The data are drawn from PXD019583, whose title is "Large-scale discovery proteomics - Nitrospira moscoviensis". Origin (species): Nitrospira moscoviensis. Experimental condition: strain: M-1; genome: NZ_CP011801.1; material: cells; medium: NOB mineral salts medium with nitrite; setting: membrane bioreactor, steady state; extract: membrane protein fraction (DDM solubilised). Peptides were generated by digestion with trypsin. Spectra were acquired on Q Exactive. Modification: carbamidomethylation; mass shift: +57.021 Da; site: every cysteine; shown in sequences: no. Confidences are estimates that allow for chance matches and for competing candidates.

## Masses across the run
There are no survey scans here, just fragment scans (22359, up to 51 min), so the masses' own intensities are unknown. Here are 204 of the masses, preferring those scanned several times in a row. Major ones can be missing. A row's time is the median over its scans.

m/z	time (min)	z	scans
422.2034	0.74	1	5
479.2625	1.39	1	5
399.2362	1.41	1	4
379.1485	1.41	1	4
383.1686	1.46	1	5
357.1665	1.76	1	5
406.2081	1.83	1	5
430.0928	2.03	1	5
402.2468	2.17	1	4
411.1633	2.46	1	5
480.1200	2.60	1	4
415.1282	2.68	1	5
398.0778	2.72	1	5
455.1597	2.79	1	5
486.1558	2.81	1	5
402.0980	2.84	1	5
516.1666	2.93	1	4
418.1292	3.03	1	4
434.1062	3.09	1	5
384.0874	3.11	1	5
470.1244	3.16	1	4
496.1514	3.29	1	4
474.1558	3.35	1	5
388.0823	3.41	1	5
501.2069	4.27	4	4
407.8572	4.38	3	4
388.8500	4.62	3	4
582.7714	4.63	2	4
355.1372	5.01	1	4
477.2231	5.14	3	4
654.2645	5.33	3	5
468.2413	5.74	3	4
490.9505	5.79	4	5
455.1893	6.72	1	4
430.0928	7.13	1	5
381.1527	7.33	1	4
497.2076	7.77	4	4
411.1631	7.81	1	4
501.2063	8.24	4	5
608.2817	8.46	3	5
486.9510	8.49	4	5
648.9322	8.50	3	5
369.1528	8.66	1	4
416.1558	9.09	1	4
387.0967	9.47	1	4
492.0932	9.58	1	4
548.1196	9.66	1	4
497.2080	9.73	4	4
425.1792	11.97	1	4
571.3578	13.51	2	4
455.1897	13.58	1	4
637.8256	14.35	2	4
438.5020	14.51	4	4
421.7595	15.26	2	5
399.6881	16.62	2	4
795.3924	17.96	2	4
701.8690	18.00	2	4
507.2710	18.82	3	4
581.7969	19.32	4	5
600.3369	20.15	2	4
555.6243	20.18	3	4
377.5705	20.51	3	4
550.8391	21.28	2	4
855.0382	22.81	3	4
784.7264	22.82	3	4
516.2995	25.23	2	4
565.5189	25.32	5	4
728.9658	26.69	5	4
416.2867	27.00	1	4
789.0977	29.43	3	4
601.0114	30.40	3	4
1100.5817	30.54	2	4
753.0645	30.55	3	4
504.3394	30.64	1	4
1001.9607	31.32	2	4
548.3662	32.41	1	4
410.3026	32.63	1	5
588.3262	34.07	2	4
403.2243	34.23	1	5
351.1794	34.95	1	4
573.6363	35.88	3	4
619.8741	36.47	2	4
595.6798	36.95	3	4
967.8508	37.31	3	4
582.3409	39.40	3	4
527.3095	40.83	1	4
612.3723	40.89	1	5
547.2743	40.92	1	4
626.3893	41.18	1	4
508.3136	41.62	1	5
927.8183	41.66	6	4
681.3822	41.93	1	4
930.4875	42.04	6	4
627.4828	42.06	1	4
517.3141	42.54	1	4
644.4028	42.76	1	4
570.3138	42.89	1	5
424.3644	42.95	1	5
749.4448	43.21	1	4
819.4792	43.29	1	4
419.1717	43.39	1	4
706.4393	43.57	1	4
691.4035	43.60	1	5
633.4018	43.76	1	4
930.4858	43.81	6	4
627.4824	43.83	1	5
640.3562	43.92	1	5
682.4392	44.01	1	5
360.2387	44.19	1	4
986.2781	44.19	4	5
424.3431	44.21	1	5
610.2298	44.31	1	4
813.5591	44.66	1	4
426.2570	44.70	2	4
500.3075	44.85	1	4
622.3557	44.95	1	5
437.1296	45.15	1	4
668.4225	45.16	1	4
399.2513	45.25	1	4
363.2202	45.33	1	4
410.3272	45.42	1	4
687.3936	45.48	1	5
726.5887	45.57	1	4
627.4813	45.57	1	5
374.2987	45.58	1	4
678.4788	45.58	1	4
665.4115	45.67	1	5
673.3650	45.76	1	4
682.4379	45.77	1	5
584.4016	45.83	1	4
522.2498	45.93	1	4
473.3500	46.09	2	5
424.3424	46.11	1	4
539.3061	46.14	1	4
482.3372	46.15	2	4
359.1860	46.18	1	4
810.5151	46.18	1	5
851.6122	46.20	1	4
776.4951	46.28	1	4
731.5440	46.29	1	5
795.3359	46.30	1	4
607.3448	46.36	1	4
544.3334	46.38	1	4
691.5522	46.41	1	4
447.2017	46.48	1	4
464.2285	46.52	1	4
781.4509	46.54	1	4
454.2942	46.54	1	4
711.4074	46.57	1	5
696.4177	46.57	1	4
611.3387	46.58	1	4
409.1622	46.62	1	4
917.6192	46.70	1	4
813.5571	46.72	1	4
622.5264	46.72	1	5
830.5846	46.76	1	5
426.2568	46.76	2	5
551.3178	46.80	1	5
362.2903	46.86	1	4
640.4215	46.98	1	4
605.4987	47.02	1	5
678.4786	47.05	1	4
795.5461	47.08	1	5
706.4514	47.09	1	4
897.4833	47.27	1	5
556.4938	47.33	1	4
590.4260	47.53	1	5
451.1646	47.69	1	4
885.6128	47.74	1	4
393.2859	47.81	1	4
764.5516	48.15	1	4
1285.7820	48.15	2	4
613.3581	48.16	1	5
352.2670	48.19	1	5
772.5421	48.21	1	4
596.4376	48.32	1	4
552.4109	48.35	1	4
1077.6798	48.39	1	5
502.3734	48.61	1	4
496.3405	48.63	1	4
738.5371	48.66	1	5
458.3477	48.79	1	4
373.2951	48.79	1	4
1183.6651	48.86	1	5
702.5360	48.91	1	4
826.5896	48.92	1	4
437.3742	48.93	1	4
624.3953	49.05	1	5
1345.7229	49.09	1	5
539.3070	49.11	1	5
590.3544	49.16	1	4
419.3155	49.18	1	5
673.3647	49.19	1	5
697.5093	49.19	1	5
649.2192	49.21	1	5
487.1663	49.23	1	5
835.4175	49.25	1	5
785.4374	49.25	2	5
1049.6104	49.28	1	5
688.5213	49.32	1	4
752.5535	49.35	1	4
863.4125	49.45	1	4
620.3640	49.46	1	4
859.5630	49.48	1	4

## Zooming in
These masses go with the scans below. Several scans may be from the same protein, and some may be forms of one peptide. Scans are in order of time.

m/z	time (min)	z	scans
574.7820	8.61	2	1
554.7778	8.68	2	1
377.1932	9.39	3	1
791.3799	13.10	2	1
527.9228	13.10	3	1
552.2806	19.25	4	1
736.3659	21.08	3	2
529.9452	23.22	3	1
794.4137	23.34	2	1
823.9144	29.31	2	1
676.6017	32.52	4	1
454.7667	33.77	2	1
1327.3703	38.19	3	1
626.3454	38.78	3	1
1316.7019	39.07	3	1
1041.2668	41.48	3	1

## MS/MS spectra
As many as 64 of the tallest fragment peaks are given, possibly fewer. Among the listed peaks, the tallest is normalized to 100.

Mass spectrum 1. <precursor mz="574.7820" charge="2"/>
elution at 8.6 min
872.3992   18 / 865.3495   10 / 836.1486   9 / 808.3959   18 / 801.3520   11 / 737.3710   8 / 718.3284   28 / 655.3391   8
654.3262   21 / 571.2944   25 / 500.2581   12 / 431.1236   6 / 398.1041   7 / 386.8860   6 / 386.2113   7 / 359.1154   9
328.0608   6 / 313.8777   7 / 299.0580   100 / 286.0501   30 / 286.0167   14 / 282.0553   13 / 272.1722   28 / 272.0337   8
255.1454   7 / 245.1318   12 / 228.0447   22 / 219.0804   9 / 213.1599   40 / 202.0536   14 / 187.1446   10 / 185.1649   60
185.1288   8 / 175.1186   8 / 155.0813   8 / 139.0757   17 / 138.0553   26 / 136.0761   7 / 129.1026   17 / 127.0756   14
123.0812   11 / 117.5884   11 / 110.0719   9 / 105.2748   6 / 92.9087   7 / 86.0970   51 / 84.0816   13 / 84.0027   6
Leading candidate: VLAM[Oxidation]M[Oxidation]ANNPR
Reliability: very high
Protein: Probable inorganic carbon transporter subunit DabA (dabA, A0A0K2GK39)
Marked peaks:
872.3992   18 y8-CH4SO / 865.3495   10 ? / 836.1486   9 ? / 808.3959   18 ? / 801.3520   11 ? / 737.3710   8 ? / 718.3284   28 y6 / 655.3391   8 ?
654.3262   21 y6-CH4SO / 571.2944   25 y5 / 500.2581   12 y4 / 431.1236   6 ? / 398.1041   7 ? / 386.8860   6 ? / 386.2113   7 y3 / 359.1154   9 ?
328.0608   6 ? / 313.8777   7 ? / 299.0580   100 ? / 286.0501   30 ? / 286.0167   14 ? / 282.0553   13 ? / 272.1722   28 y2 / 272.0337   8 ?
255.1454   7 y2-NH3 / 245.1318   12 ? / 228.0447   22 ? / 219.0804   9 ? / 213.1599   40 b2 / 202.0536   14 ? / 187.1446   10 ? / 185.1649   60 a2
185.1288   8 ? / 175.1186   8 y1 / 155.0813   8 ? / 139.0757   17 ? / 138.0553   26 ? / 136.0761   7 ? / 129.1026   17 ? / 127.0756   14 ?
123.0812   11 ? / 117.5884   11 ? / 110.0719   9 ? / 105.2748   6 ? / 92.9087   7 ? / 86.0970   51 Imm-L/I / 84.0816   13 ? / 84.0027   6 ?

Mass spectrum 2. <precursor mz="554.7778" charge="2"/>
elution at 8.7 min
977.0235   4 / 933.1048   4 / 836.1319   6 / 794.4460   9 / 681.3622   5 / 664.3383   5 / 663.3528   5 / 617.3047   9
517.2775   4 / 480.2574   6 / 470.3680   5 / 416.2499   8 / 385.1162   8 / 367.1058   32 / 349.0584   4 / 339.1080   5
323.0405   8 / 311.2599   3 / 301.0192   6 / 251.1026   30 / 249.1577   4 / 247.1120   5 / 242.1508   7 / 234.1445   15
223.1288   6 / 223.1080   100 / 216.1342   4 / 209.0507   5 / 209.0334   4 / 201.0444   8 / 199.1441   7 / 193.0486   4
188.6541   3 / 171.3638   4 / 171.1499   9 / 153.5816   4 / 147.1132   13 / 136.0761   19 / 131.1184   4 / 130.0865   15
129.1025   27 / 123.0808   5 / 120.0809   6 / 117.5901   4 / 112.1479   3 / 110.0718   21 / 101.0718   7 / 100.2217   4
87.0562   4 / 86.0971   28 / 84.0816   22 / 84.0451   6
Leading candidate: SYLQHM[Oxidation]VSK
Reliability: very high
Protein: Probable inorganic carbon transporter subunit DabA (dabA, A0A0K2GK39)
Marked peaks:
977.0235   4 ? / 933.1048   4 ? / 836.1319   6 ? / 794.4460   9 y7-CH4SO / 681.3622   5 ? / 664.3383   5 ? / 663.3528   5 ? / 617.3047   9 y5
517.2775   4 ? / 480.2574   6 y4 / 470.3680   5 ? / 416.2499   8 y4-CH4SO / 385.1162   8 ? / 367.1058   32 ? / 349.0584   4 ? / 339.1080   5 ?
323.0405   8 ? / 311.2599   3 ? / 301.0192   6 ? / 251.1026   30 b2 / 249.1577   4 ? / 247.1120   5 internal M[Oxidation]V / 242.1508   7 internal LQ / 234.1445   15 y2
223.1288   6 ? / 223.1080   100 a2 / 216.1342   4 y2-H2O / 209.0507   5 ? / 209.0334   4 ? / 201.0444   8 ? / 199.1441   7 ? / 193.0486   4 ?
188.6541   3 ? / 171.3638   4 ? / 171.1499   9 ? / 153.5816   4 ? / 147.1132   13 y1 / 136.0761   19 Imm-Y / 131.1184   4 ? / 130.0865   15 y1-NH3
129.1025   27 y1-H2O / 123.0808   5 ? / 120.0809   6 ? / 117.5901   4 ? / 112.1479   3 ? / 110.0718   21 Imm-H / 101.0718   7 Imm-Q / 100.2217   4 ?
87.0562   4 ? / 86.0971   28 Imm-L/I / 84.0816   22 Imm-K-NH3 / 84.0451   6 Imm-Q-NH3

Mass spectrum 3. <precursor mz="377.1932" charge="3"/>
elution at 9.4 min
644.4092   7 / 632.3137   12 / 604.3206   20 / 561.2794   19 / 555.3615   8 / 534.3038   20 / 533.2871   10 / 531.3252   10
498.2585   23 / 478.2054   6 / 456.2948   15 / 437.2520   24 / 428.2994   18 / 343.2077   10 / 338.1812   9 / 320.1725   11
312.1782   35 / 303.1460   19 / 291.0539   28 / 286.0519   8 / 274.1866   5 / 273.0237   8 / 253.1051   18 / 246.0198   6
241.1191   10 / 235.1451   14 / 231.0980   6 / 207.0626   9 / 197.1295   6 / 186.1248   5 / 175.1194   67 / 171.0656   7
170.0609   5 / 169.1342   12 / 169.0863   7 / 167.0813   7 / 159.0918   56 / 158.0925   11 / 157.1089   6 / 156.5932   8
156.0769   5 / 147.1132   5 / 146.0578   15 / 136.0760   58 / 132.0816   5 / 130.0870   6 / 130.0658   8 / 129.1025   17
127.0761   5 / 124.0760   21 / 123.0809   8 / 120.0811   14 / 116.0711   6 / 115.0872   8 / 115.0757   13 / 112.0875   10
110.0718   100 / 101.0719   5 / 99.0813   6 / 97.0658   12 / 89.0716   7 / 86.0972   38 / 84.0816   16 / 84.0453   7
Leading candidate: YRPSGAWHR
Reliability: very high
Protein: Probable inorganic carbon transporter subunit DabA (dabA, A0A0K2GK39)
Marked peaks:
644.4092   7 ? / 632.3137   12 b6 / 604.3206   20 a6 / 561.2794   19 b5 / 555.3615   8 ? / 534.3038   20 ? / 533.2871   10 a5 / 531.3252   10 ?
498.2585   23 y3 / 478.2054   6 ? / 456.2948   15 ? / 437.2520   24 ? / 428.2994   18 ? / 343.2077   10 ? / 338.1812   9 ? / 320.1725   11 b2
312.1782   35 y2 / 303.1460   19 b2-NH3 / 291.0539   28 ? / 286.0519   8 ? / 274.1866   5 ? / 273.0237   8 ? / 253.1051   18 ? / 246.0198   6 ?
241.1191   10 y3-NH3 2+ / 235.1451   14 ? / 231.0980   6 ? / 207.0626   9 ? / 197.1295   6 ? / 186.1248   5 ? / 175.1194   67 y1 / 171.0656   7 ?
170.0609   5 ? / 169.1342   12 ? / 169.0863   7 ? / 167.0813   7 ? / 159.0918   56 Imm-W / 158.0925   11 y1-NH3 / 157.1089   6 y1-H2O / 156.5932   8 y2 2+
156.0769   5 ? / 147.1132   5 ? / 146.0578   15 ? / 136.0760   58 Imm-Y / 132.0816   5 ? / 130.0870   6 ? / 130.0658   8 ? / 129.1025   17 ?
127.0761   5 ? / 124.0760   21 ? / 123.0809   8 ? / 120.0811   14 ? / 116.0711   6 ? / 115.0872   8 ? / 115.0757   13 ? / 112.0875   10 Imm-R-NH3
110.0718   100 Imm-H / 101.0719   5 ? / 99.0813   6 ? / 97.0658   12 ? / 89.0716   7 ? / 86.0972   38 ? / 84.0816   16 ? / 84.0453   7 ?

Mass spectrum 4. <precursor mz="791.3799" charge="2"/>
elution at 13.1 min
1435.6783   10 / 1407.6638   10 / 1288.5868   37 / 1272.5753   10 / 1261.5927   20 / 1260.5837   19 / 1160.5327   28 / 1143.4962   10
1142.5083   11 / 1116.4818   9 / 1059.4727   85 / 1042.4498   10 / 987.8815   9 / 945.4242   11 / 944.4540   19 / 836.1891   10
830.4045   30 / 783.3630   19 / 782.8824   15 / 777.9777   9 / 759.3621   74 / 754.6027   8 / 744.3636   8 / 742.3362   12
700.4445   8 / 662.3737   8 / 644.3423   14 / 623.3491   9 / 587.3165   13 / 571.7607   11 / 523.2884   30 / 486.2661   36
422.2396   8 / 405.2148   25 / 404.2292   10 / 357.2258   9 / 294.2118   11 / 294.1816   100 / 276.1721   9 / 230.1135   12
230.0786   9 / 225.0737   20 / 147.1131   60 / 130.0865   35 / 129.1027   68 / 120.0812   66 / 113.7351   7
Leading candidate: RSLETGDANDTQFK
Reliability: very high
Protein: Putative Nitrite oxidoreductase, membrane subunit (NITMOv2_3624, A0A0K2GGE5)
Marked peaks:
1435.6783   10 ? / 1407.6638   10 y13-H2O / 1288.5868   37 b12 / 1272.5753   10 ? / 1261.5927   20 a12 iso1 / 1260.5837   19 a12 / 1160.5327   28 b11 / 1143.4962   10 b11-NH3
1142.5083   11 b11-H2O / 1116.4818   9 ? / 1059.4727   85 b10 / 1042.4498   10 b10-NH3 / 987.8815   9 ? / 945.4242   11 ? / 944.4540   19 b9 / 836.1891   10 ?
830.4045   30 b8 / 783.3630   19 ? / 782.8824   15 ? / 777.9777   9 ? / 759.3621   74 b7 / 754.6027   8 ? / 744.3636   8 ? / 742.3362   12 b7-NH3
700.4445   8 ? / 662.3737   8 ? / 644.3423   14 b6 / 623.3491   9 ? / 587.3165   13 b5 / 571.7607   11 b11-H2O 2+ / 523.2884   30 y4 / 486.2661   36 b4
422.2396   8 y3 / 405.2148   25 y3-NH3 / 404.2292   10 y3-H2O / 357.2258   9 b3 / 294.2118   11 ? / 294.1816   100 y2 / 276.1721   9 y2-H2O / 230.1135   12 internal TQ
230.0786   9 internal ND / 225.0737   20 ? / 147.1131   60 y1 / 130.0865   35 y1-NH3 / 129.1027   68 y1-H2O / 120.0812   66 Imm-F / 113.7351   7 ?

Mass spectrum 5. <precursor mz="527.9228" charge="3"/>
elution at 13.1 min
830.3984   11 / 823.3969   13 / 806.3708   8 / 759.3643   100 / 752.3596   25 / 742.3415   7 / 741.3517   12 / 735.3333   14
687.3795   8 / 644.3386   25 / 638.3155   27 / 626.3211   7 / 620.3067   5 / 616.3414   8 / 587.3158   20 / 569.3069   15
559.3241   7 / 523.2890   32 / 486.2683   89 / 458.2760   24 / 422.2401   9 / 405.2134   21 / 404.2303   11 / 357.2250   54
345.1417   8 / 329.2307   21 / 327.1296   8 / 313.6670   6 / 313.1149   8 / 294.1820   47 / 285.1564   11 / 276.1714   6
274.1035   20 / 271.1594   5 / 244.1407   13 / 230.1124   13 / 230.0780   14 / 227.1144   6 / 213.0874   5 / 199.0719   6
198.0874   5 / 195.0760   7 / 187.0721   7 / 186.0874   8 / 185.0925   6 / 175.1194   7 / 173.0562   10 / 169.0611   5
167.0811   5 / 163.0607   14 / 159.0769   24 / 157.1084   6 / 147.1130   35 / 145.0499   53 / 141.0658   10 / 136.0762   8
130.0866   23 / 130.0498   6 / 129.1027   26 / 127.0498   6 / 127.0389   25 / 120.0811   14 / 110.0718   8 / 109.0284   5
Same neutral mass as scan 4, at another charge and at about the same time. Recurring here: that scan's b5, b6, b7, b8, y1, y2, y3 and y4.
Leading candidate: RSLETGDANDTQFK
Reliability: very high
Protein: Putative Nitrite oxidoreductase, membrane subunit (NITMOv2_3624, A0A0K2GGE5)
Marked peaks:
830.3984   11 b8 / 823.3969   13 y7 / 806.3708   8 y7-NH3 / 759.3643   100 b7 / 752.3596   25 y6 / 742.3415   7 b7-NH3 / 741.3517   12 b7-H2O / 735.3333   14 y6-NH3
687.3795   8 ? / 644.3386   25 b6 / 638.3155   27 y5 / 626.3211   7 b6-H2O / 620.3067   5 y5-H2O / 616.3414   8 a6 / 587.3158   20 b5 / 569.3069   15 b5-H2O
559.3241   7 a5 / 523.2890   32 y4 / 486.2683   89 b4 / 458.2760   24 a4 / 422.2401   9 y3 / 405.2134   21 y3-NH3 / 404.2303   11 y3-H2O / 357.2250   54 b3
345.1417   8 internal DTQ / 329.2307   21 a3 / 327.1296   8 internal DTQ-H2O / 313.6670   6 b6-H2O 2+ / 313.1149   8 ? / 294.1820   47 y2 / 285.1564   11 b5-H2O 2+ / 276.1714   6 y2-H2O
274.1035   20 internal TGD / 271.1594   5 ? / 244.1407   13 b2 / 230.1124   13 internal TQ / 230.0780   14 internal ND / 227.1144   6 b2-NH3 / 213.0874   5 ? / 199.0719   6 ?
198.0874   5 ? / 195.0760   7 ? / 187.0721   7 internal DA / 186.0874   8 internal AN / 185.0925   6 ? / 175.1194   7 ? / 173.0562   10 internal GD / 169.0611   5 ?
167.0811   5 ? / 163.0607   14 ? / 159.0769   24 internal TG / 157.1084   6 ? / 147.1130   35 y1 / 145.0499   53 ? / 141.0658   10 internal TG-H2O / 136.0762   8 ?
130.0866   23 y1-NH3 / 130.0498   6 ? / 129.1027   26 y1-H2O / 127.0498   6 ? / 127.0389   25 ? / 120.0811   14 Imm-F / 110.0718   8 ? / 109.0284   5 ?

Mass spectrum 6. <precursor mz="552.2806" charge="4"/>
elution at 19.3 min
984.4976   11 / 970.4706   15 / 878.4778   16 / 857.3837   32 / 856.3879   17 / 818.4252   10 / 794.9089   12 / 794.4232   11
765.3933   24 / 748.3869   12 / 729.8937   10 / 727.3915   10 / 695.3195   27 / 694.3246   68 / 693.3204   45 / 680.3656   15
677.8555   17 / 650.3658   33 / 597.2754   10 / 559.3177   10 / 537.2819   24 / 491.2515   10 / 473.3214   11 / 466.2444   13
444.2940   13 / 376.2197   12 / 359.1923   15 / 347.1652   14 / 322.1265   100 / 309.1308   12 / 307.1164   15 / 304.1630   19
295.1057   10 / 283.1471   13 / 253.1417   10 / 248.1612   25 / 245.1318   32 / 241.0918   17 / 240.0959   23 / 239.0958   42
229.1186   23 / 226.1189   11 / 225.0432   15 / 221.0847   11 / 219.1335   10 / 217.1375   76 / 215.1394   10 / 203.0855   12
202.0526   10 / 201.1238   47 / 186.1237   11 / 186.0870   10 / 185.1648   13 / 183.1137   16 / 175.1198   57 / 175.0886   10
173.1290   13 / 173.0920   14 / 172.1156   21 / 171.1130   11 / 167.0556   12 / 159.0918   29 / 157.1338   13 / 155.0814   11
Leading candidate: AM[Oxidation]TNGKEVGLRLEWNDQTK
Reliability: high
Protein: Putative Nitrite oxidoreductase, membrane subunit (NITMOv2_3624, A0A0K2GGE5)
Marked peaks:
984.4976   11 ? / 970.4706   15 ? / 878.4778   16 y15-NH3 2+ / 857.3837   32 ? / 856.3879   17 ? / 818.4252   10 ? / 794.9089   12 ? / 794.4232   11 y13 2+
765.3933   24 ? / 748.3869   12 ? / 729.8937   10 y12 2+ / 727.3915   10 ? / 695.3195   27 ? / 694.3246   68 ? / 693.3204   45 ? / 680.3656   15 y11 2+
677.8555   17 ? / 650.3658   33 ? / 597.2754   10 ? / 559.3177   10 ? / 537.2819   24 ? / 491.2515   10 y4 / 473.3214   11 ? / 466.2444   13 ?
444.2940   13 ? / 376.2197   12 y3 / 359.1923   15 y3-NH3 / 347.1652   14 ? / 322.1265   100 ? / 309.1308   12 ? / 307.1164   15 ? / 304.1630   19 ?
295.1057   10 ? / 283.1471   13 ? / 253.1417   10 ? / 248.1612   25 y2 / 245.1318   32 ? / 241.0918   17 ? / 240.0959   23 ? / 239.0958   42 ?
229.1186   23 ? / 226.1189   11 ? / 225.0432   15 ? / 221.0847   11 ? / 219.1335   10 ? / 217.1375   76 ? / 215.1394   10 ? / 203.0855   12 ?
202.0526   10 ? / 201.1238   47 ? / 186.1237   11 ? / 186.0870   10 ? / 185.1648   13 ? / 183.1137   16 ? / 175.1198   57 ? / 175.0886   10 ?
173.1290   13 ? / 173.0920   14 ? / 172.1156   21 ? / 171.1130   11 ? / 167.0556   12 ? / 159.0918   29 Imm-W / 157.1338   13 ? / 155.0814   11 b2-CH4SO

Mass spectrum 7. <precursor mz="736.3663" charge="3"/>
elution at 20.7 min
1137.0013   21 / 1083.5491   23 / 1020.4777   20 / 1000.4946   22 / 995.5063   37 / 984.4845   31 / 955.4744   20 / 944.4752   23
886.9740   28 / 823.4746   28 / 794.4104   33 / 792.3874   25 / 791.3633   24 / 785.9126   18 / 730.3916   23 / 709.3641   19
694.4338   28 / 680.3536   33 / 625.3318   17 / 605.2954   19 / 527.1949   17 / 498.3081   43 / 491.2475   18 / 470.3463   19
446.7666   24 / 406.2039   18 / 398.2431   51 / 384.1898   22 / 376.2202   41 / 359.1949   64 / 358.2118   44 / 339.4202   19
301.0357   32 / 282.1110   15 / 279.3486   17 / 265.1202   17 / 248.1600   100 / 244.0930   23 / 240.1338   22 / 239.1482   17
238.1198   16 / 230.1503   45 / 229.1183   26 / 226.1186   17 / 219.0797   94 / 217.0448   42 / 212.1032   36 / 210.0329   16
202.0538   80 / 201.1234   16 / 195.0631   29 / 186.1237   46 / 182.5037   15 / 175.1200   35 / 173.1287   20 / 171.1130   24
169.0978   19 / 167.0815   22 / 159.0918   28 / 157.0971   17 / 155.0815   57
Relative to scan 6, this peptide measures about 0.98 Da heavier. Recurring here: scan 6's y2, y3, y4, y11 2+ and y13 2+.
Leading candidate: AM[Oxidation]TN[Deamidated]GKEVGLRLEWNDQTK
Reliability: high
Protein: Putative Nitrite oxidoreductase, membrane subunit (NITMOv2_3624, A0A0K2GGE5)
Marked peaks:
1137.0013   21 ? / 1083.5491   23 ? / 1020.4777   20 ? / 1000.4946   22 b10-H2O / 995.5063   37 ? / 984.4845   31 ? / 955.4744   20 ? / 944.4752   23 y16 2+
886.9740   28 y15 2+ / 823.4746   28 ? / 794.4104   33 y13 2+ / 792.3874   25 ? / 791.3633   24 y6 / 785.9126   18 ? / 730.3916   23 ? / 709.3641   19 ?
694.4338   28 ? / 680.3536   33 y11 2+ / 625.3318   17 ? / 605.2954   19 y5 / 527.1949   17 ? / 498.3081   43 ? / 491.2475   18 y4 / 470.3463   19 ?
446.7666   24 ? / 406.2039   18 ? / 398.2431   51 ? / 384.1898   22 ? / 376.2202   41 y3 / 359.1949   64 y3-NH3 / 358.2118   44 y3-H2O / 339.4202   19 ?
301.0357   32 ? / 282.1110   15 ? / 279.3486   17 ? / 265.1202   17 ? / 248.1600   100 y2 / 244.0930   23 ? / 240.1338   22 ? / 239.1482   17 ?
238.1198   16 ? / 230.1503   45 y2-H2O / 229.1183   26 ? / 226.1186   17 ? / 219.0797   94 b2 / 217.0448   42 ? / 212.1032   36 ? / 210.0329   16 ?
202.0538   80 ? / 201.1234   16 ? / 195.0631   29 ? / 186.1237   46 ? / 182.5037   15 ? / 175.1200   35 ? / 173.1287   20 ? / 171.1130   24 ?
169.0978   19 ? / 167.0815   22 ? / 159.0918   28 Imm-W / 157.0971   17 ? / 155.0815   57 b2-CH4SO

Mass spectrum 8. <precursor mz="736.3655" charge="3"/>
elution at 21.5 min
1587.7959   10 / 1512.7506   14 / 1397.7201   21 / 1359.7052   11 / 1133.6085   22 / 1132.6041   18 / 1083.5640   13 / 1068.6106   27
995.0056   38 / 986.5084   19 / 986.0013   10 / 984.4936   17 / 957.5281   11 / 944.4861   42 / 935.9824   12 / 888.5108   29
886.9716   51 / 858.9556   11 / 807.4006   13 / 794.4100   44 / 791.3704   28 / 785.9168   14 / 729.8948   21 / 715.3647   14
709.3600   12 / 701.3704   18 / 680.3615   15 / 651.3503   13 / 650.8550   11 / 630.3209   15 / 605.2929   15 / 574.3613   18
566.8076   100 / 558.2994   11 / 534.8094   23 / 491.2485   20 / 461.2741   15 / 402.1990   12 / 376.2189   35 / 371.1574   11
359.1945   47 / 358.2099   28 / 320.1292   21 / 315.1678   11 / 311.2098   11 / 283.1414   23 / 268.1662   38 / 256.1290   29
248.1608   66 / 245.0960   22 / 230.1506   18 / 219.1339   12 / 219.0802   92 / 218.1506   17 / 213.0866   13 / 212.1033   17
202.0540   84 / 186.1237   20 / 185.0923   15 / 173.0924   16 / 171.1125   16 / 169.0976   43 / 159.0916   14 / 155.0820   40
Same precursor as scan 7. The peaks in common include scan 7's y3, y4, y5, y6, y11 2+, y13 2+, y15 2+ and y16 2+.
Leading candidate: AM[Oxidation]TN[Deamidated]GKEVGLRLEWNDQTK
Reliability: high
Protein: Putative Nitrite oxidoreductase, membrane subunit (NITMOv2_3624, A0A0K2GGE5)
Marked peaks:
1587.7959   10 y13 / 1512.7506   14 ? / 1397.7201   21 ? / 1359.7052   11 y11 / 1133.6085   22 ? / 1132.6041   18 ? / 1083.5640   13 ? / 1068.6106   27 ?
995.0056   38 y17 2+ / 986.5084   19 y17-NH3 2+ / 986.0013   10 y17-H2O 2+ / 984.4936   17 ? / 957.5281   11 ? / 944.4861   42 y16 2+ / 935.9824   12 y16-NH3 2+ / 888.5108   29 ?
886.9716   51 y15 2+ / 858.9556   11 ? / 807.4006   13 ? / 794.4100   44 y13 2+ / 791.3704   28 y6 / 785.9168   14 ? / 729.8948   21 y12 2+ / 715.3647   14 ?
709.3600   12 ? / 701.3704   18 ? / 680.3615   15 y11 2+ / 651.3503   13 ? / 650.8550   11 ? / 630.3209   15 ? / 605.2929   15 y5 / 574.3613   18 ?
566.8076   100 ? / 558.2994   11 ? / 534.8094   23 ? / 491.2485   20 y4 / 461.2741   15 ? / 402.1990   12 internal TN[Deamidated]GK / 376.2189   35 y3 / 371.1574   11 b4-CH4SO
359.1945   47 y3-NH3 / 358.2099   28 y3-H2O / 320.1292   21 b3 / 315.1678   11 internal GKE / 311.2098   11 ? / 283.1414   23 ? / 268.1662   38 ? / 256.1290   29 b3-CH4SO
248.1608   66 y2 / 245.0960   22 ? / 230.1506   18 y2-H2O / 219.1339   12 ? / 219.0802   92 b2 / 218.1506   17 ? / 213.0866   13 ? / 212.1033   17 ?
202.0540   84 ? / 186.1237   20 internal GK / 185.0923   15 ? / 173.0924   16 ? / 171.1125   16 internal GL / 169.0976   43 ? / 159.0916   14 Imm-W / 155.0820   40 b2-CH4SO

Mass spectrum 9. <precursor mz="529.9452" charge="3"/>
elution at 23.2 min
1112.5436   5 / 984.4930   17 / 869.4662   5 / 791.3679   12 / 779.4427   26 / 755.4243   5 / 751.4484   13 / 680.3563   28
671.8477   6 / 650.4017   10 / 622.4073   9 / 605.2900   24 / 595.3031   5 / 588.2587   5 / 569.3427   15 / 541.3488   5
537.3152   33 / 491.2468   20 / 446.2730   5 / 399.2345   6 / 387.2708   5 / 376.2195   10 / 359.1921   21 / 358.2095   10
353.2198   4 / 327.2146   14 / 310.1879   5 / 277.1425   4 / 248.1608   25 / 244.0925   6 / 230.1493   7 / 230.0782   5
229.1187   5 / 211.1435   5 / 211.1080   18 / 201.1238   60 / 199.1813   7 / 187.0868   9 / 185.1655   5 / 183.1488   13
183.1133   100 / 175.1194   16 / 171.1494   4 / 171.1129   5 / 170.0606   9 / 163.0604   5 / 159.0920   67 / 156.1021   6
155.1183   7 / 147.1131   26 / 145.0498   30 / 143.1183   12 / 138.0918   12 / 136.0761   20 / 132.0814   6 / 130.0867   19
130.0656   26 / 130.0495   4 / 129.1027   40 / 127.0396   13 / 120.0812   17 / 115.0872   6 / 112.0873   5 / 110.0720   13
Relative to scan 6, this peptide measures about 618.28 Da lighter. Recurring here: that scan's y2, y3, y4 and y11 2+.
Leading candidate: EVGLRLEWNDQTK
Reliability: very high
Protein: Putative Nitrite oxidoreductase, membrane subunit (NITMOv2_3624, A0A0K2GGE5)
Marked peaks:
1112.5436   5 ? / 984.4930   17 ? / 869.4662   5 ? / 791.3679   12 y6 / 779.4427   26 b7-H2O / 755.4243   5 ? / 751.4484   13 ? / 680.3563   28 y11 2+
671.8477   6 y11-NH3 2+ / 650.4017   10 b6-H2O / 622.4073   9 ? / 605.2900   24 y5 / 595.3031   5 y9 2+ / 588.2587   5 y5-NH3 / 569.3427   15 ? / 541.3488   5 ?
537.3152   33 b5-H2O / 491.2468   20 y4 / 446.2730   5 ? / 399.2345   6 b7 2+ / 387.2708   5 ? / 376.2195   10 y3 / 359.1921   21 y3-NH3 / 358.2095   10 y3-H2O
353.2198   4 ? / 327.2146   14 internal GLR / 310.1879   5 ? / 277.1425   4 ? / 248.1608   25 y2 / 244.0925   6 internal DQ / 230.1493   7 y2-H2O / 230.0782   5 internal ND
229.1187   5 b2 / 211.1435   5 ? / 211.1080   18 b2-H2O / 201.1238   60 a2 / 199.1813   7 ? / 187.0868   9 ? / 185.1655   5 ? / 183.1488   13 ?
183.1133   100 ? / 175.1194   16 ? / 171.1494   4 ? / 171.1129   5 internal GL / 170.0606   9 ? / 163.0604   5 ? / 159.0920   67 Imm-W / 156.1021   6 ?
155.1183   7 ? / 147.1131   26 y1 / 145.0498   30 ? / 143.1183   12 internal GL-CO / 138.0918   12 ? / 136.0761   20 ? / 132.0814   6 ? / 130.0867   19 y1-NH3
130.0656   26 ? / 130.0495   4 ? / 129.1027   40 y1-H2O / 127.0396   13 ? / 120.0812   17 ? / 115.0872   6 ? / 112.0873   5 Imm-R-NH3 / 110.0720   13 ?

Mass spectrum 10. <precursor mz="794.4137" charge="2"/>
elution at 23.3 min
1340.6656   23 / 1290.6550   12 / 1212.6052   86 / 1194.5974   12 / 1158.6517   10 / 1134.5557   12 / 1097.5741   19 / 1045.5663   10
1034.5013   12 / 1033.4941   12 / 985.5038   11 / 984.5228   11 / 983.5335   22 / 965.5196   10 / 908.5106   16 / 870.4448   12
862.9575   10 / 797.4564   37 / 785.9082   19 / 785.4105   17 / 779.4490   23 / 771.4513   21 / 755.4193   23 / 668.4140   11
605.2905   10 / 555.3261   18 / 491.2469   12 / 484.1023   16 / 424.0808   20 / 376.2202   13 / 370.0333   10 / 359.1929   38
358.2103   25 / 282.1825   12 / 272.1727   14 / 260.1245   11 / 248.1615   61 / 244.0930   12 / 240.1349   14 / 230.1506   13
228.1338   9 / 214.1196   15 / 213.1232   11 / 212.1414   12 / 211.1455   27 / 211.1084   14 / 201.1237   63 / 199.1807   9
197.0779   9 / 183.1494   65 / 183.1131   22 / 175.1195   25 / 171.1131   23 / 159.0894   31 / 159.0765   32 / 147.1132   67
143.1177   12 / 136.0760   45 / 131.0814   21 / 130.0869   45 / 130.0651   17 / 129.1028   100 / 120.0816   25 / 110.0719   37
Same neutral mass as scan 9, in a different charge state and at about the same time. Recurring here: that scan's y1, y2, y3, y4 and y5.
Leading candidate: EVGLRLEWNDQTK
Reliability: very high
Protein: Putative Nitrite oxidoreductase, membrane subunit (NITMOv2_3624, A0A0K2GGE5)
Marked peaks:
1340.6656   23 b11 / 1290.6550   12 ? / 1212.6052   86 b10 / 1194.5974   12 b10-H2O / 1158.6517   10 ? / 1134.5557   12 ? / 1097.5741   19 b9 / 1045.5663   10 ?
1034.5013   12 y8 iso1 / 1033.4941   12 y8 / 985.5038   11 ? / 984.5228   11 ? / 983.5335   22 b8 / 965.5196   10 b8-H2O / 908.5106   16 ? / 870.4448   12 ?
862.9575   10 ? / 797.4564   37 b7 / 785.9082   19 parent-H2O 2+ iso1 / 785.4105   17 parent-H2O 2+ / 779.4490   23 b7-H2O / 771.4513   21 ? / 755.4193   23 ? / 668.4140   11 b6
605.2905   10 y5 / 555.3261   18 b5 / 491.2469   12 y4 / 484.1023   16 ? / 424.0808   20 ? / 376.2202   13 y3 / 370.0333   10 ? / 359.1929   38 y3-NH3
358.2103   25 y3-H2O / 282.1825   12 ? / 272.1727   14 ? / 260.1245   11 ? / 248.1615   61 y2 / 244.0930   12 internal DQ / 240.1349   14 ? / 230.1506   13 y2-H2O
228.1338   9 ? / 214.1196   15 ? / 213.1232   11 ? / 212.1414   12 ? / 211.1455   27 ? / 211.1084   14 b2-H2O / 201.1237   63 a2 / 199.1807   9 ?
197.0779   9 ? / 183.1494   65 ? / 183.1131   22 ? / 175.1195   25 ? / 171.1131   23 internal GL / 159.0894   31 Imm-W / 159.0765   32 ? / 147.1132   67 y1
143.1177   12 internal GL-CO / 136.0760   45 ? / 131.0814   21 ? / 130.0869   45 y1-NH3 / 130.0651   17 ? / 129.1028   100 y1-H2O / 120.0816   25 ? / 110.0719   37 ?

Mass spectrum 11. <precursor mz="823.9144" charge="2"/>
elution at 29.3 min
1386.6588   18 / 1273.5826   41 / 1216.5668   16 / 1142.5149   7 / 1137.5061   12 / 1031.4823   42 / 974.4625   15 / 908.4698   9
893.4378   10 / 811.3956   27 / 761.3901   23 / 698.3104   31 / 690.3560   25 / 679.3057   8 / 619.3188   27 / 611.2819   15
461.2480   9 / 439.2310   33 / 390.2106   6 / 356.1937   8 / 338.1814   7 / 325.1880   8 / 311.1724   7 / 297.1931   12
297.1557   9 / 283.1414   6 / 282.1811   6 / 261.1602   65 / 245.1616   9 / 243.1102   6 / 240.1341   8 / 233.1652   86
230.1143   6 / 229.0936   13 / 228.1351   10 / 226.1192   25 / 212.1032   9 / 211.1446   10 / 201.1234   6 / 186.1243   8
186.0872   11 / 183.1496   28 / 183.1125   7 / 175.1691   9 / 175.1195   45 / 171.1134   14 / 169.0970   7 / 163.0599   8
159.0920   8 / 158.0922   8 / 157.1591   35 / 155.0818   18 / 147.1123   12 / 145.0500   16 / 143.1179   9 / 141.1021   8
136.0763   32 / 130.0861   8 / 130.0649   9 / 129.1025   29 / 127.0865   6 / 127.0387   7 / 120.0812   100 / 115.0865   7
Leading candidate: LFLGGQGYLSGDTYR
Reliability: very high
Protein: Probable inorganic carbon transporter subunit DabA (dabA, A0A0K2GK39)
Marked peaks:
1386.6588   18 y13 / 1273.5826   41 y12 / 1216.5668   16 y11 / 1142.5149   7 y10-NH3 / 1137.5061   12 ? / 1031.4823   42 y9 / 974.4625   15 y8 / 908.4698   9 ?
893.4378   10 ? / 811.3956   27 y7 / 761.3901   23 ? / 698.3104   31 y6 / 690.3560   25 ? / 679.3057   8 ? / 619.3188   27 ? / 611.2819   15 y5
461.2480   9 ? / 439.2310   33 y3 / 390.2106   6 ? / 356.1937   8 internal LGGQ / 338.1814   7 y2 / 325.1880   8 ? / 311.1724   7 ? / 297.1931   12 ?
297.1557   9 ? / 283.1414   6 ? / 282.1811   6 ? / 261.1602   65 b2 / 245.1616   9 ? / 243.1102   6 internal GGQ / 240.1341   8 ? / 233.1652   86 a2
230.1143   6 ? / 229.0936   13 ? / 228.1351   10 internal LGG / 226.1192   25 ? / 212.1032   9 ? / 211.1446   10 ? / 201.1234   6 internal LS / 186.1243   8 ?
186.0872   11 internal GQ / 183.1496   28 ? / 183.1125   7 internal LS-H2O / 175.1691   9 ? / 175.1195   45 y1 / 171.1134   14 internal LG / 169.0970   7 ? / 163.0599   8 ?
159.0920   8 ? / 158.0922   8 y1-NH3 / 157.1591   35 ? / 155.0818   18 ? / 147.1123   12 ? / 145.0500   16 ? / 143.1179   9 internal LG-CO / 141.1021   8 ?
136.0763   32 Imm-Y / 130.0861   8 ? / 130.0649   9 ? / 129.1025   29 ? / 127.0865   6 ? / 127.0387   7 ? / 120.0812   100 Imm-F / 115.0865   7 ?

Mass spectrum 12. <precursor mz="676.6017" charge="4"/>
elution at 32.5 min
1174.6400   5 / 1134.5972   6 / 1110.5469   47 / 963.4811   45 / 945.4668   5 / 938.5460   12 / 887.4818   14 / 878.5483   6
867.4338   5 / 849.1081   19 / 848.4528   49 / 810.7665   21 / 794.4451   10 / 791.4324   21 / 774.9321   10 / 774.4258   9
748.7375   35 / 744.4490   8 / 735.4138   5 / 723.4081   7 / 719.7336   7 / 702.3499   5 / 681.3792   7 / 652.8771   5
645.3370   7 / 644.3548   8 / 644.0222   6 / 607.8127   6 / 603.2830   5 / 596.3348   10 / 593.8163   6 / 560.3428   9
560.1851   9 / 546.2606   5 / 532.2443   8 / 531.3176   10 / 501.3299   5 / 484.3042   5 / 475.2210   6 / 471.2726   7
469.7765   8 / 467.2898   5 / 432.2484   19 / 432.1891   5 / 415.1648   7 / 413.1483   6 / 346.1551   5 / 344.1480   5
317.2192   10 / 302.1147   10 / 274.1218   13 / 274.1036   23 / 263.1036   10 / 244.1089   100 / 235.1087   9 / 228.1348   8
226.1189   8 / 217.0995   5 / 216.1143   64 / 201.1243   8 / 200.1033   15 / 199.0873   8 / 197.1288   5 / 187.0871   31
Leading candidate: SADWSQVRPEWGLSGNTAFIIGRR
Reliability: very high
Protein: Probable inorganic carbon transporter subunit DabA (dabA, A0A0K2GK39)
Marked peaks:
1174.6400   5 y11-NH3 / 1134.5972   6 ? / 1110.5469   47 ? / 963.4811   45 ? / 945.4668   5 ? / 938.5460   12 ? / 887.4818   14 y16 2+ / 878.5483   6 ?
867.4338   5 ? / 849.1081   19 y22 3+ / 848.4528   49 ? / 810.7665   21 y21 3+ / 794.4451   10 ? / 791.4324   21 ? / 774.9321   10 y14 2+ iso1 / 774.4258   9 y14 2+
748.7375   35 y20 3+ / 744.4490   8 y6-NH3 / 735.4138   5 ? / 723.4081   7 ? / 719.7336   7 y19 3+ / 702.3499   5 ? / 681.3792   7 y13 2+ / 652.8771   5 y12 2+
645.3370   7 ? / 644.3548   8 y12-NH3 2+ / 644.0222   6 y17 3+ / 607.8127   6 ? / 603.2830   5 ? / 596.3348   10 y11 2+ / 593.8163   6 ? / 560.3428   9 ?
560.1851   9 ? / 546.2606   5 ? / 532.2443   8 ? / 531.3176   10 ? / 501.3299   5 y4 / 484.3042   5 y4-NH3 / 475.2210   6 ? / 471.2726   7 ?
469.7765   8 ? / 467.2898   5 y8 2+ / 432.2484   19 ? / 432.1891   5 ? / 415.1648   7 ? / 413.1483   6 ? / 346.1551   5 ? / 344.1480   5 ?
317.2192   10 ? / 302.1147   10 ? / 274.1218   13 ? / 274.1036   23 b3 / 263.1036   10 ? / 244.1089   100 ? / 235.1087   9 ? / 228.1348   8 ?
226.1189   8 ? / 217.0995   5 ? / 216.1143   64 ? / 201.1243   8 ? / 200.1033   15 ? / 199.0873   8 ? / 197.1288   5 ? / 187.0871   31 ?

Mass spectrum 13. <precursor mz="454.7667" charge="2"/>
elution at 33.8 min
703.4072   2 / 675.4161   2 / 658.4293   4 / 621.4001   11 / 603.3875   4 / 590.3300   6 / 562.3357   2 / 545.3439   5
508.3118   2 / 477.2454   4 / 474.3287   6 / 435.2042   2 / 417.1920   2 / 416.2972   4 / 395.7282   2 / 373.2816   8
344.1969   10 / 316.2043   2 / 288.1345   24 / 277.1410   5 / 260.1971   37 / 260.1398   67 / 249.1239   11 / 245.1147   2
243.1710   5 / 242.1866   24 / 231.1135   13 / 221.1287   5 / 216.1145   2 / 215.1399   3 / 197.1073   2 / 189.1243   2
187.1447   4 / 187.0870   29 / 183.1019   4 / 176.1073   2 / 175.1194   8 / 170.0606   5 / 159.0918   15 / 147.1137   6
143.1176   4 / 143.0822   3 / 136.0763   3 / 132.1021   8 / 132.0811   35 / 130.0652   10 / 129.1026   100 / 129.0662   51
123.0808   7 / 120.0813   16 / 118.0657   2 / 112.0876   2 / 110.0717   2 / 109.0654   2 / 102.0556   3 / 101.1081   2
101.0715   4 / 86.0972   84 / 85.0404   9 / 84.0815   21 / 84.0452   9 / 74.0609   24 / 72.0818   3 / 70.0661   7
Leading candidate: TWFTLKL
Reliability: very high
Protein: Putative Nitrite oxidoreductase, membrane subunit (NITMOv2_3624, A0A0K2GGE5)
Marked peaks:
703.4072   2 ? / 675.4161   2 ? / 658.4293   4 ? / 621.4001   11 y5 / 603.3875   4 y5-H2O / 590.3300   6 ? / 562.3357   2 ? / 545.3439   5 ?
508.3118   2 ? / 477.2454   4 ? / 474.3287   6 y4 / 435.2042   2 b3 / 417.1920   2 b3-H2O / 416.2972   4 ? / 395.7282   2 y6-NH3 2+ / 373.2816   8 y3
344.1969   10 ? / 316.2043   2 ? / 288.1345   24 b2 / 277.1410   5 ? / 260.1971   37 y2 / 260.1398   67 a2 / 249.1239   11 internal FT / 245.1147   2 ?
243.1710   5 y2-NH3 / 242.1866   24 y2-H2O / 231.1135   13 internal FT-H2O / 221.1287   5 internal FT-CO / 216.1145   2 ? / 215.1399   3 internal TL / 197.1073   2 ? / 189.1243   2 ?
187.1447   4 internal TL-CO / 187.0870   29 ? / 183.1019   4 ? / 176.1073   2 ? / 175.1194   8 ? / 170.0606   5 ? / 159.0918   15 Imm-W / 147.1137   6 ?
143.1176   4 ? / 143.0822   3 ? / 136.0763   3 ? / 132.1021   8 y1 / 132.0811   35 ? / 130.0652   10 ? / 129.1026   100 ? / 129.0662   51 ?
123.0808   7 ? / 120.0813   16 Imm-F / 118.0657   2 ? / 112.0876   2 ? / 110.0717   2 ? / 109.0654   2 ? / 102.0556   3 ? / 101.1081   2 Imm-K
101.0715   4 ? / 86.0972   84 Imm-L/I / 85.0404   9 ? / 84.0815   21 Imm-K-NH3 / 84.0452   9 ? / 74.0609   24 a1 / 72.0818   3 ? / 70.0661   7 ?

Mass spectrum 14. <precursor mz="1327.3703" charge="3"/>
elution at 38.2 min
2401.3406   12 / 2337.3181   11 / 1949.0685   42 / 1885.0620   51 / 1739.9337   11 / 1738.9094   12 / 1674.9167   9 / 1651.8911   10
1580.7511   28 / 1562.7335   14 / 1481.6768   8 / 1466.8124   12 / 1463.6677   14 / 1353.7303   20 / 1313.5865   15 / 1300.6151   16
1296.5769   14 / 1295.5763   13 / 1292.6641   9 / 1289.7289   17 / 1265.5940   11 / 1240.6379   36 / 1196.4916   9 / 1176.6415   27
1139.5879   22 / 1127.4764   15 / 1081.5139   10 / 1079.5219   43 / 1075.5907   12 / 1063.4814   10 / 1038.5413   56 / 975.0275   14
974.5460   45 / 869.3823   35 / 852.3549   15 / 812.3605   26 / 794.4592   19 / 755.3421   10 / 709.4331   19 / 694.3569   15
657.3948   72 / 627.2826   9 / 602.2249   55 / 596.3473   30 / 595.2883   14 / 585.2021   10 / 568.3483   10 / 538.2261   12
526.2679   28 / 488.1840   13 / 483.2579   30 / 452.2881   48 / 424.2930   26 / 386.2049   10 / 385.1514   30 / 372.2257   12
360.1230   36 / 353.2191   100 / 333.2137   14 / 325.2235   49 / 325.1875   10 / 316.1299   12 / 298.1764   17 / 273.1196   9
Leading candidate: GPIPM[Oxidation]DGANPIWESVPGVVVPLSGQLITTPM[Oxidation]HPNISVK
Reliability: high
Protein: Putative Nitrite oxidoreductase, membrane subunit (NITMOv2_3624, A0A0K2GGE5)
Marked peaks:
2401.3406   12 ? / 2337.3181   11 ? / 1949.0685   42 y18 / 1885.0620   51 y18-CH4SO / 1739.9337   11 ? / 1738.9094   12 y16 / 1674.9167   9 y16-CH4SO / 1651.8911   10 y15
1580.7511   28 b15 / 1562.7335   14 b15-H2O / 1481.6768   8 b14 / 1466.8124   12 y13 / 1463.6677   14 b14-H2O / 1353.7303   20 y12 / 1313.5865   15 ? / 1300.6151   16 ?
1296.5769   14 ? / 1295.5763   13 ? / 1292.6641   9 ? / 1289.7289   17 y12-CH4SO / 1265.5940   11 b12 / 1240.6379   36 y11 / 1196.4916   9 ? / 1176.6415   27 y11-CH4SO
1139.5879   22 y10 / 1127.4764   15 ? / 1081.5139   10 ? / 1079.5219   43 b11 / 1075.5907   12 y10-CH4SO / 1063.4814   10 ? / 1038.5413   56 y9 / 975.0275   14 y18 2+
974.5460   45 y9-CH4SO / 869.3823   35 b9 / 852.3549   15 b9-NH3 / 812.3605   26 ? / 794.4592   19 y7 / 755.3421   10 b8 / 709.4331   19 ? / 694.3569   15 ?
657.3948   72 y6 / 627.2826   9 b6 / 602.2249   55 internal PM[Oxidation]DGAN / 596.3473   30 ? / 595.2883   14 ? / 585.2021   10 ? / 568.3483   10 ? / 538.2261   12 ?
526.2679   28 internal PIWE / 488.1840   13 internal PM[Oxidation]DGA / 483.2579   30 internal PLSGQ / 452.2881   48 internal PGVVV / 424.2930   26 ? / 386.2049   10 internal LSGQ / 385.1514   30 ? / 372.2257   12 ?
360.1230   36 internal PM[Oxidation]D / 353.2191   100 internal VPGV / 333.2137   14 y3 / 325.2235   49 ? / 325.1875   10 internal NPI / 316.1299   12 ? / 298.1764   17 internal PLS / 273.1196   9 internal SGQ

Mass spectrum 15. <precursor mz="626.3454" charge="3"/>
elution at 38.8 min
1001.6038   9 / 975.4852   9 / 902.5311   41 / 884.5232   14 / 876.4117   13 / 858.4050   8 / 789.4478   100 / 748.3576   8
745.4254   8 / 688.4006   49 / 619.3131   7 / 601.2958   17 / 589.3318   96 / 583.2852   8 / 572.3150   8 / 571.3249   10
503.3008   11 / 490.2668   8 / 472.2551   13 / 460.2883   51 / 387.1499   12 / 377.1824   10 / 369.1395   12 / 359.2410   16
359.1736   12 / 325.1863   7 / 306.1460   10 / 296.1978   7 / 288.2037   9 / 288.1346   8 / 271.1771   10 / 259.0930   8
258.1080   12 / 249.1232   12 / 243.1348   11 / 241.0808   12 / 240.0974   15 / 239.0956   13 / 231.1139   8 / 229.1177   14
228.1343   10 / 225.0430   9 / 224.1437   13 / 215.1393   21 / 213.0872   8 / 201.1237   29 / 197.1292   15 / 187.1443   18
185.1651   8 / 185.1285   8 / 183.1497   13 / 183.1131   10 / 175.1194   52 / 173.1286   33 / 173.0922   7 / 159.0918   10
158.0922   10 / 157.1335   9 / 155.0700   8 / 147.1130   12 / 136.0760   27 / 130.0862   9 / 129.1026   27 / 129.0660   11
Leading candidate: AGFTLEEQVLTVETALR
Reliability: high
Protein: Probable inorganic carbon transporter subunit DabA (dabA, A0A0K2GK39)
Marked peaks:
1001.6038   9 y9 / 975.4852   9 b9 / 902.5311   41 y8 / 884.5232   14 y8-H2O / 876.4117   13 b8 / 858.4050   8 b8-H2O / 789.4478   100 y7 / 748.3576   8 b7
745.4254   8 ? / 688.4006   49 y6 / 619.3131   7 b6 / 601.2958   17 b6-H2O / 589.3318   96 y5 / 583.2852   8 ? / 572.3150   8 ? / 571.3249   10 y5-H2O
503.3008   11 ? / 490.2668   8 b5 / 472.2551   13 b5-H2O / 460.2883   51 y4 / 387.1499   12 internal EEQ / 377.1824   10 b4 / 369.1395   12 internal EEQ-H2O / 359.2410   16 y3
359.1736   12 b4-H2O / 325.1863   7 ? / 306.1460   10 internal GFT / 296.1978   7 ? / 288.2037   9 y2 / 288.1346   8 internal GFT-H2O / 271.1771   10 y2-NH3 / 259.0930   8 internal EE
258.1080   12 internal EQ / 249.1232   12 internal FT / 243.1348   11 internal LE / 241.0808   12 internal EE-H2O / 240.0974   15 internal EQ-H2O / 239.0956   13 ? / 231.1139   8 internal FT-H2O / 229.1177   14 internal VE
228.1343   10 internal QV / 225.0430   9 ? / 224.1437   13 ? / 215.1393   21 internal TL / 213.0872   8 ? / 201.1237   29 internal TV / 197.1292   15 internal TL-H2O / 187.1443   18 internal TL-CO
185.1651   8 ? / 185.1285   8 internal AL / 183.1497   13 ? / 183.1131   10 internal TV-H2O / 175.1194   52 y1 / 173.1286   33 internal TV-CO / 173.0922   7 internal TA / 159.0918   10 ?
158.0922   10 y1-NH3 / 157.1335   9 internal AL-CO / 155.0700   8 ? / 147.1130   12 ? / 136.0760   27 ? / 130.0862   9 ? / 129.1026   27 ? / 129.0660   11 b2

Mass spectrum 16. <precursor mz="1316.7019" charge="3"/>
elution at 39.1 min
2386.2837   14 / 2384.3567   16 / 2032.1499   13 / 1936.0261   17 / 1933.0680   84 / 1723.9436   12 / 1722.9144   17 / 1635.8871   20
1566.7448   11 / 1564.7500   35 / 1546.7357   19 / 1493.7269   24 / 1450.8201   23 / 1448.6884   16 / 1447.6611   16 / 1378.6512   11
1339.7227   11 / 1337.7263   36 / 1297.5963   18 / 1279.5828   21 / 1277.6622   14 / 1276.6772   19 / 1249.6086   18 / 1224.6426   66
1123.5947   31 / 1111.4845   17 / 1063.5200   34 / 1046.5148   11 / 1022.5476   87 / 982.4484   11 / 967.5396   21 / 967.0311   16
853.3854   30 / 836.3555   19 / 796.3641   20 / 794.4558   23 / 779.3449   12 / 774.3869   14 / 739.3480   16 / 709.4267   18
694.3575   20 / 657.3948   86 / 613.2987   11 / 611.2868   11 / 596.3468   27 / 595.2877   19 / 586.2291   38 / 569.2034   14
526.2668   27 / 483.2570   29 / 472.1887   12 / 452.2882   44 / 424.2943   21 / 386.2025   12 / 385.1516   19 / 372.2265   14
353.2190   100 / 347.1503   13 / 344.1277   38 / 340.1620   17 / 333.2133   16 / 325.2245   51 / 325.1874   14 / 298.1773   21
Against scan 14, the neutral mass is about 32.01 Da lighter. Shared peaks include that scan's y3, y6 and y7.
Leading candidate: GPIPMDGANPIWESVPGVVVPLSGQLITTPMHPNISVK
Reliability: very high
Protein: Putative Nitrite oxidoreductase, membrane subunit (NITMOv2_3624, A0A0K2GGE5)
Marked peaks:
2386.2837   14 ? / 2384.3567   16 y23 / 2032.1499   13 y19 / 1936.0261   17 ? / 1933.0680   84 y18 / 1723.9436   12 ? / 1722.9144   17 y16 / 1635.8871   20 y15
1566.7448   11 ? / 1564.7500   35 b15 / 1546.7357   19 b15-H2O / 1493.7269   24 ? / 1450.8201   23 y13 / 1448.6884   16 ? / 1447.6611   16 b14-H2O / 1378.6512   11 b13
1339.7227   11 ? / 1337.7263   36 y12 / 1297.5963   18 ? / 1279.5828   21 ? / 1277.6622   14 ? / 1276.6772   19 ? / 1249.6086   18 b12 / 1224.6426   66 y11
1123.5947   31 y10 / 1111.4845   17 ? / 1063.5200   34 b11 / 1046.5148   11 b11-NH3 / 1022.5476   87 y9 / 982.4484   11 ? / 967.5396   21 y18 2+ iso1 / 967.0311   16 y18 2+
853.3854   30 b9 / 836.3555   19 b9-NH3 / 796.3641   20 ? / 794.4558   23 y7 / 779.3449   12 ? / 774.3869   14 ? / 739.3480   16 b8 / 709.4267   18 ?
694.3575   20 ? / 657.3948   86 y6 / 613.2987   11 internal PIWES / 611.2868   11 b6 / 596.3468   27 ? / 595.2877   19 ? / 586.2291   38 internal PMDGAN / 569.2034   14 ?
526.2668   27 internal PIWE / 483.2570   29 internal PLSGQ / 472.1887   12 internal PMDGA / 452.2882   44 internal PGVVV / 424.2943   21 ? / 386.2025   12 internal LSGQ / 385.1516   19 ? / 372.2265   14 ?
353.2190   100 internal VPGV / 347.1503   13 ? / 344.1277   38 internal PMD / 340.1620   17 internal GANP / 333.2133   16 y3 / 325.2245   51 ? / 325.1874   14 internal NPI / 298.1773   21 internal PLS

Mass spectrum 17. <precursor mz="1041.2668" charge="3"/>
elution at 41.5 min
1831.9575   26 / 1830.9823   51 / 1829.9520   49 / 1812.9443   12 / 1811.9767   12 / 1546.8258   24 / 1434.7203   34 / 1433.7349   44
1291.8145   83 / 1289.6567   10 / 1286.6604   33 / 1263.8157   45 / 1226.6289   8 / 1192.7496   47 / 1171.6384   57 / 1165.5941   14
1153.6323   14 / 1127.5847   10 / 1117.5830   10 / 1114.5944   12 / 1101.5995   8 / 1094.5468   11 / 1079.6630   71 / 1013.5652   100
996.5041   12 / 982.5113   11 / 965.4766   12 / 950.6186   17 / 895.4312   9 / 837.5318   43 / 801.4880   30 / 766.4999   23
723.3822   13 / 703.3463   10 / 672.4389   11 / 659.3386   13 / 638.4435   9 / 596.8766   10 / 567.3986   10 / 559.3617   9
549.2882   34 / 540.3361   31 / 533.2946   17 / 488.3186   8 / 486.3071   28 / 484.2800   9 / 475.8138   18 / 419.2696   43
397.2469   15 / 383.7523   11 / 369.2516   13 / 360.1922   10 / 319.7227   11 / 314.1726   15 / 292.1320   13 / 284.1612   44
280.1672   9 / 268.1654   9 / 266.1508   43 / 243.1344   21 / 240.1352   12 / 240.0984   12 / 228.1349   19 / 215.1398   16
Leading candidate: RLLALAQALELVPSVLFDGTPDELATLVR selected as M+1
Reliability: very high
Protein: Probable inorganic carbon transporter subunit DabA (dabA, A0A0K2GK39)
Marked peaks:
1831.9575   26 ? / 1830.9823   51 ? / 1829.9520   49 y17 / 1812.9443   12 y17-NH3 / 1811.9767   12 y17-H2O / 1546.8258   24 y14 / 1434.7203   34 ? / 1433.7349   44 y13
1291.8145   83 b12 / 1289.6567   10 ? / 1286.6604   33 y12 / 1263.8157   45 a12 / 1226.6289   8 ? / 1192.7496   47 b11 / 1171.6384   57 y11 / 1165.5941   14 ?
1153.6323   14 y11-H2O / 1127.5847   10 ? / 1117.5830   10 ? / 1114.5944   12 ? / 1101.5995   8 ? / 1094.5468   11 ? / 1079.6630   71 b10 / 1013.5652   100 y9
996.5041   12 ? / 982.5113   11 ? / 965.4766   12 ? / 950.6186   17 b9 / 895.4312   9 ? / 837.5318   43 b8 / 801.4880   30 y7 / 766.4999   23 b7
723.3822   13 ? / 703.3463   10 ? / 672.4389   11 y6 / 659.3386   13 internal PSVLFD / 638.4435   9 b6 / 596.8766   10 b11 2+ / 567.3986   10 b5 / 559.3617   9 y5
549.2882   34 ? / 540.3361   31 b10 2+ / 533.2946   17 ? / 488.3186   8 y4 / 486.3071   28 ? / 484.2800   9 ? / 475.8138   18 b9 2+ / 419.2696   43 b8 2+
397.2469   15 internal LVPS / 383.7523   11 b7 2+ / 369.2516   13 internal LALA / 360.1922   10 ? / 319.7227   11 b6 2+ / 314.1726   15 internal ALE / 292.1320   13 ? / 284.1612   44 internal VPS
280.1672   9 ? / 268.1654   9 ? / 266.1508   43 internal VPS-H2O / 243.1344   21 internal LE / 240.1352   12 ? / 240.0984   12 ? / 228.1349   19 ? / 215.1398   16 internal TL

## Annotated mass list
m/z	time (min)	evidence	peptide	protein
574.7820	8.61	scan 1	VLAM[Oxidation]M[Oxidation]ANNPR	dabA
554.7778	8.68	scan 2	SYLQHM[Oxidation]VSK	dabA
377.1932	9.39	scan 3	YRPSGAWHR	dabA
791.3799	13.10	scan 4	RSLETGDANDTQFK	Putative Nitrite oxidoreductase, membrane subunit (A0A0K2GGE5)
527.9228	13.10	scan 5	RSLETGDANDTQFK	Putative Nitrite oxidoreductase, membrane subunit (A0A0K2GGE5)
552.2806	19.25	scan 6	AM[Oxidation]TNGKEVGLRLEWNDQTK	Putative Nitrite oxidoreductase, membrane subunit (A0A0K2GGE5)
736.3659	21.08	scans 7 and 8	AM[Oxidation]TN[Deamidated]GKEVGLRLEWNDQTK	Putative Nitrite oxidoreductase, membrane subunit (A0A0K2GGE5)
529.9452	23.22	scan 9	EVGLRLEWNDQTK	Putative Nitrite oxidoreductase, membrane subunit (A0A0K2GGE5)
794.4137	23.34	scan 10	EVGLRLEWNDQTK	Putative Nitrite oxidoreductase, membrane subunit (A0A0K2GGE5)
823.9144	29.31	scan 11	LFLGGQGYLSGDTYR	dabA
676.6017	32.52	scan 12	SADWSQVRPEWGLSGNTAFIIGRR	dabA
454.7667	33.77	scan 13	TWFTLKL	Putative Nitrite oxidoreductase, membrane subunit (A0A0K2GGE5)
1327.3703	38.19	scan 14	GPIPM[Oxidation]DGANPIWESVPGVVVPLSGQLITTPM[Oxidation]HPNISVK	Putative Nitrite oxidoreductase, membrane subunit (A0A0K2GGE5)
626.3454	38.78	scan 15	AGFTLEEQVLTVETALR	dabA
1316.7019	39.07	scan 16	GPIPMDGANPIWESVPGVVVPLSGQLITTPMHPNISVK	Putative Nitrite oxidoreductase, membrane subunit (A0A0K2GGE5)
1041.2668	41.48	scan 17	RLLALAQALELVPSVLFDGTPDELATLVR selected as M+1	dabA

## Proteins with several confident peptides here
- Scans 1, 2, 3, 11, 12, 15 and 17: 7 peptides of Probable inorganic carbon transporter subunit DabA (dabA, A0A0K2GK39). These scans cover residues 60-74, 408-436, 553-561, 732-748, 794-803, 891-914 and 1061-1069 of its 1079 residues.
- Scans 4, 5, 6, 7, 8, 9, 10, 13, 14 and 16: 5 peptides of Putative Nitrite oxidoreductase, membrane subunit (NITMOv2_3624, A0A0K2GGE5). These scans cover residues 48-85, 91-109, 270-283 and 310-316 of its 316 residues.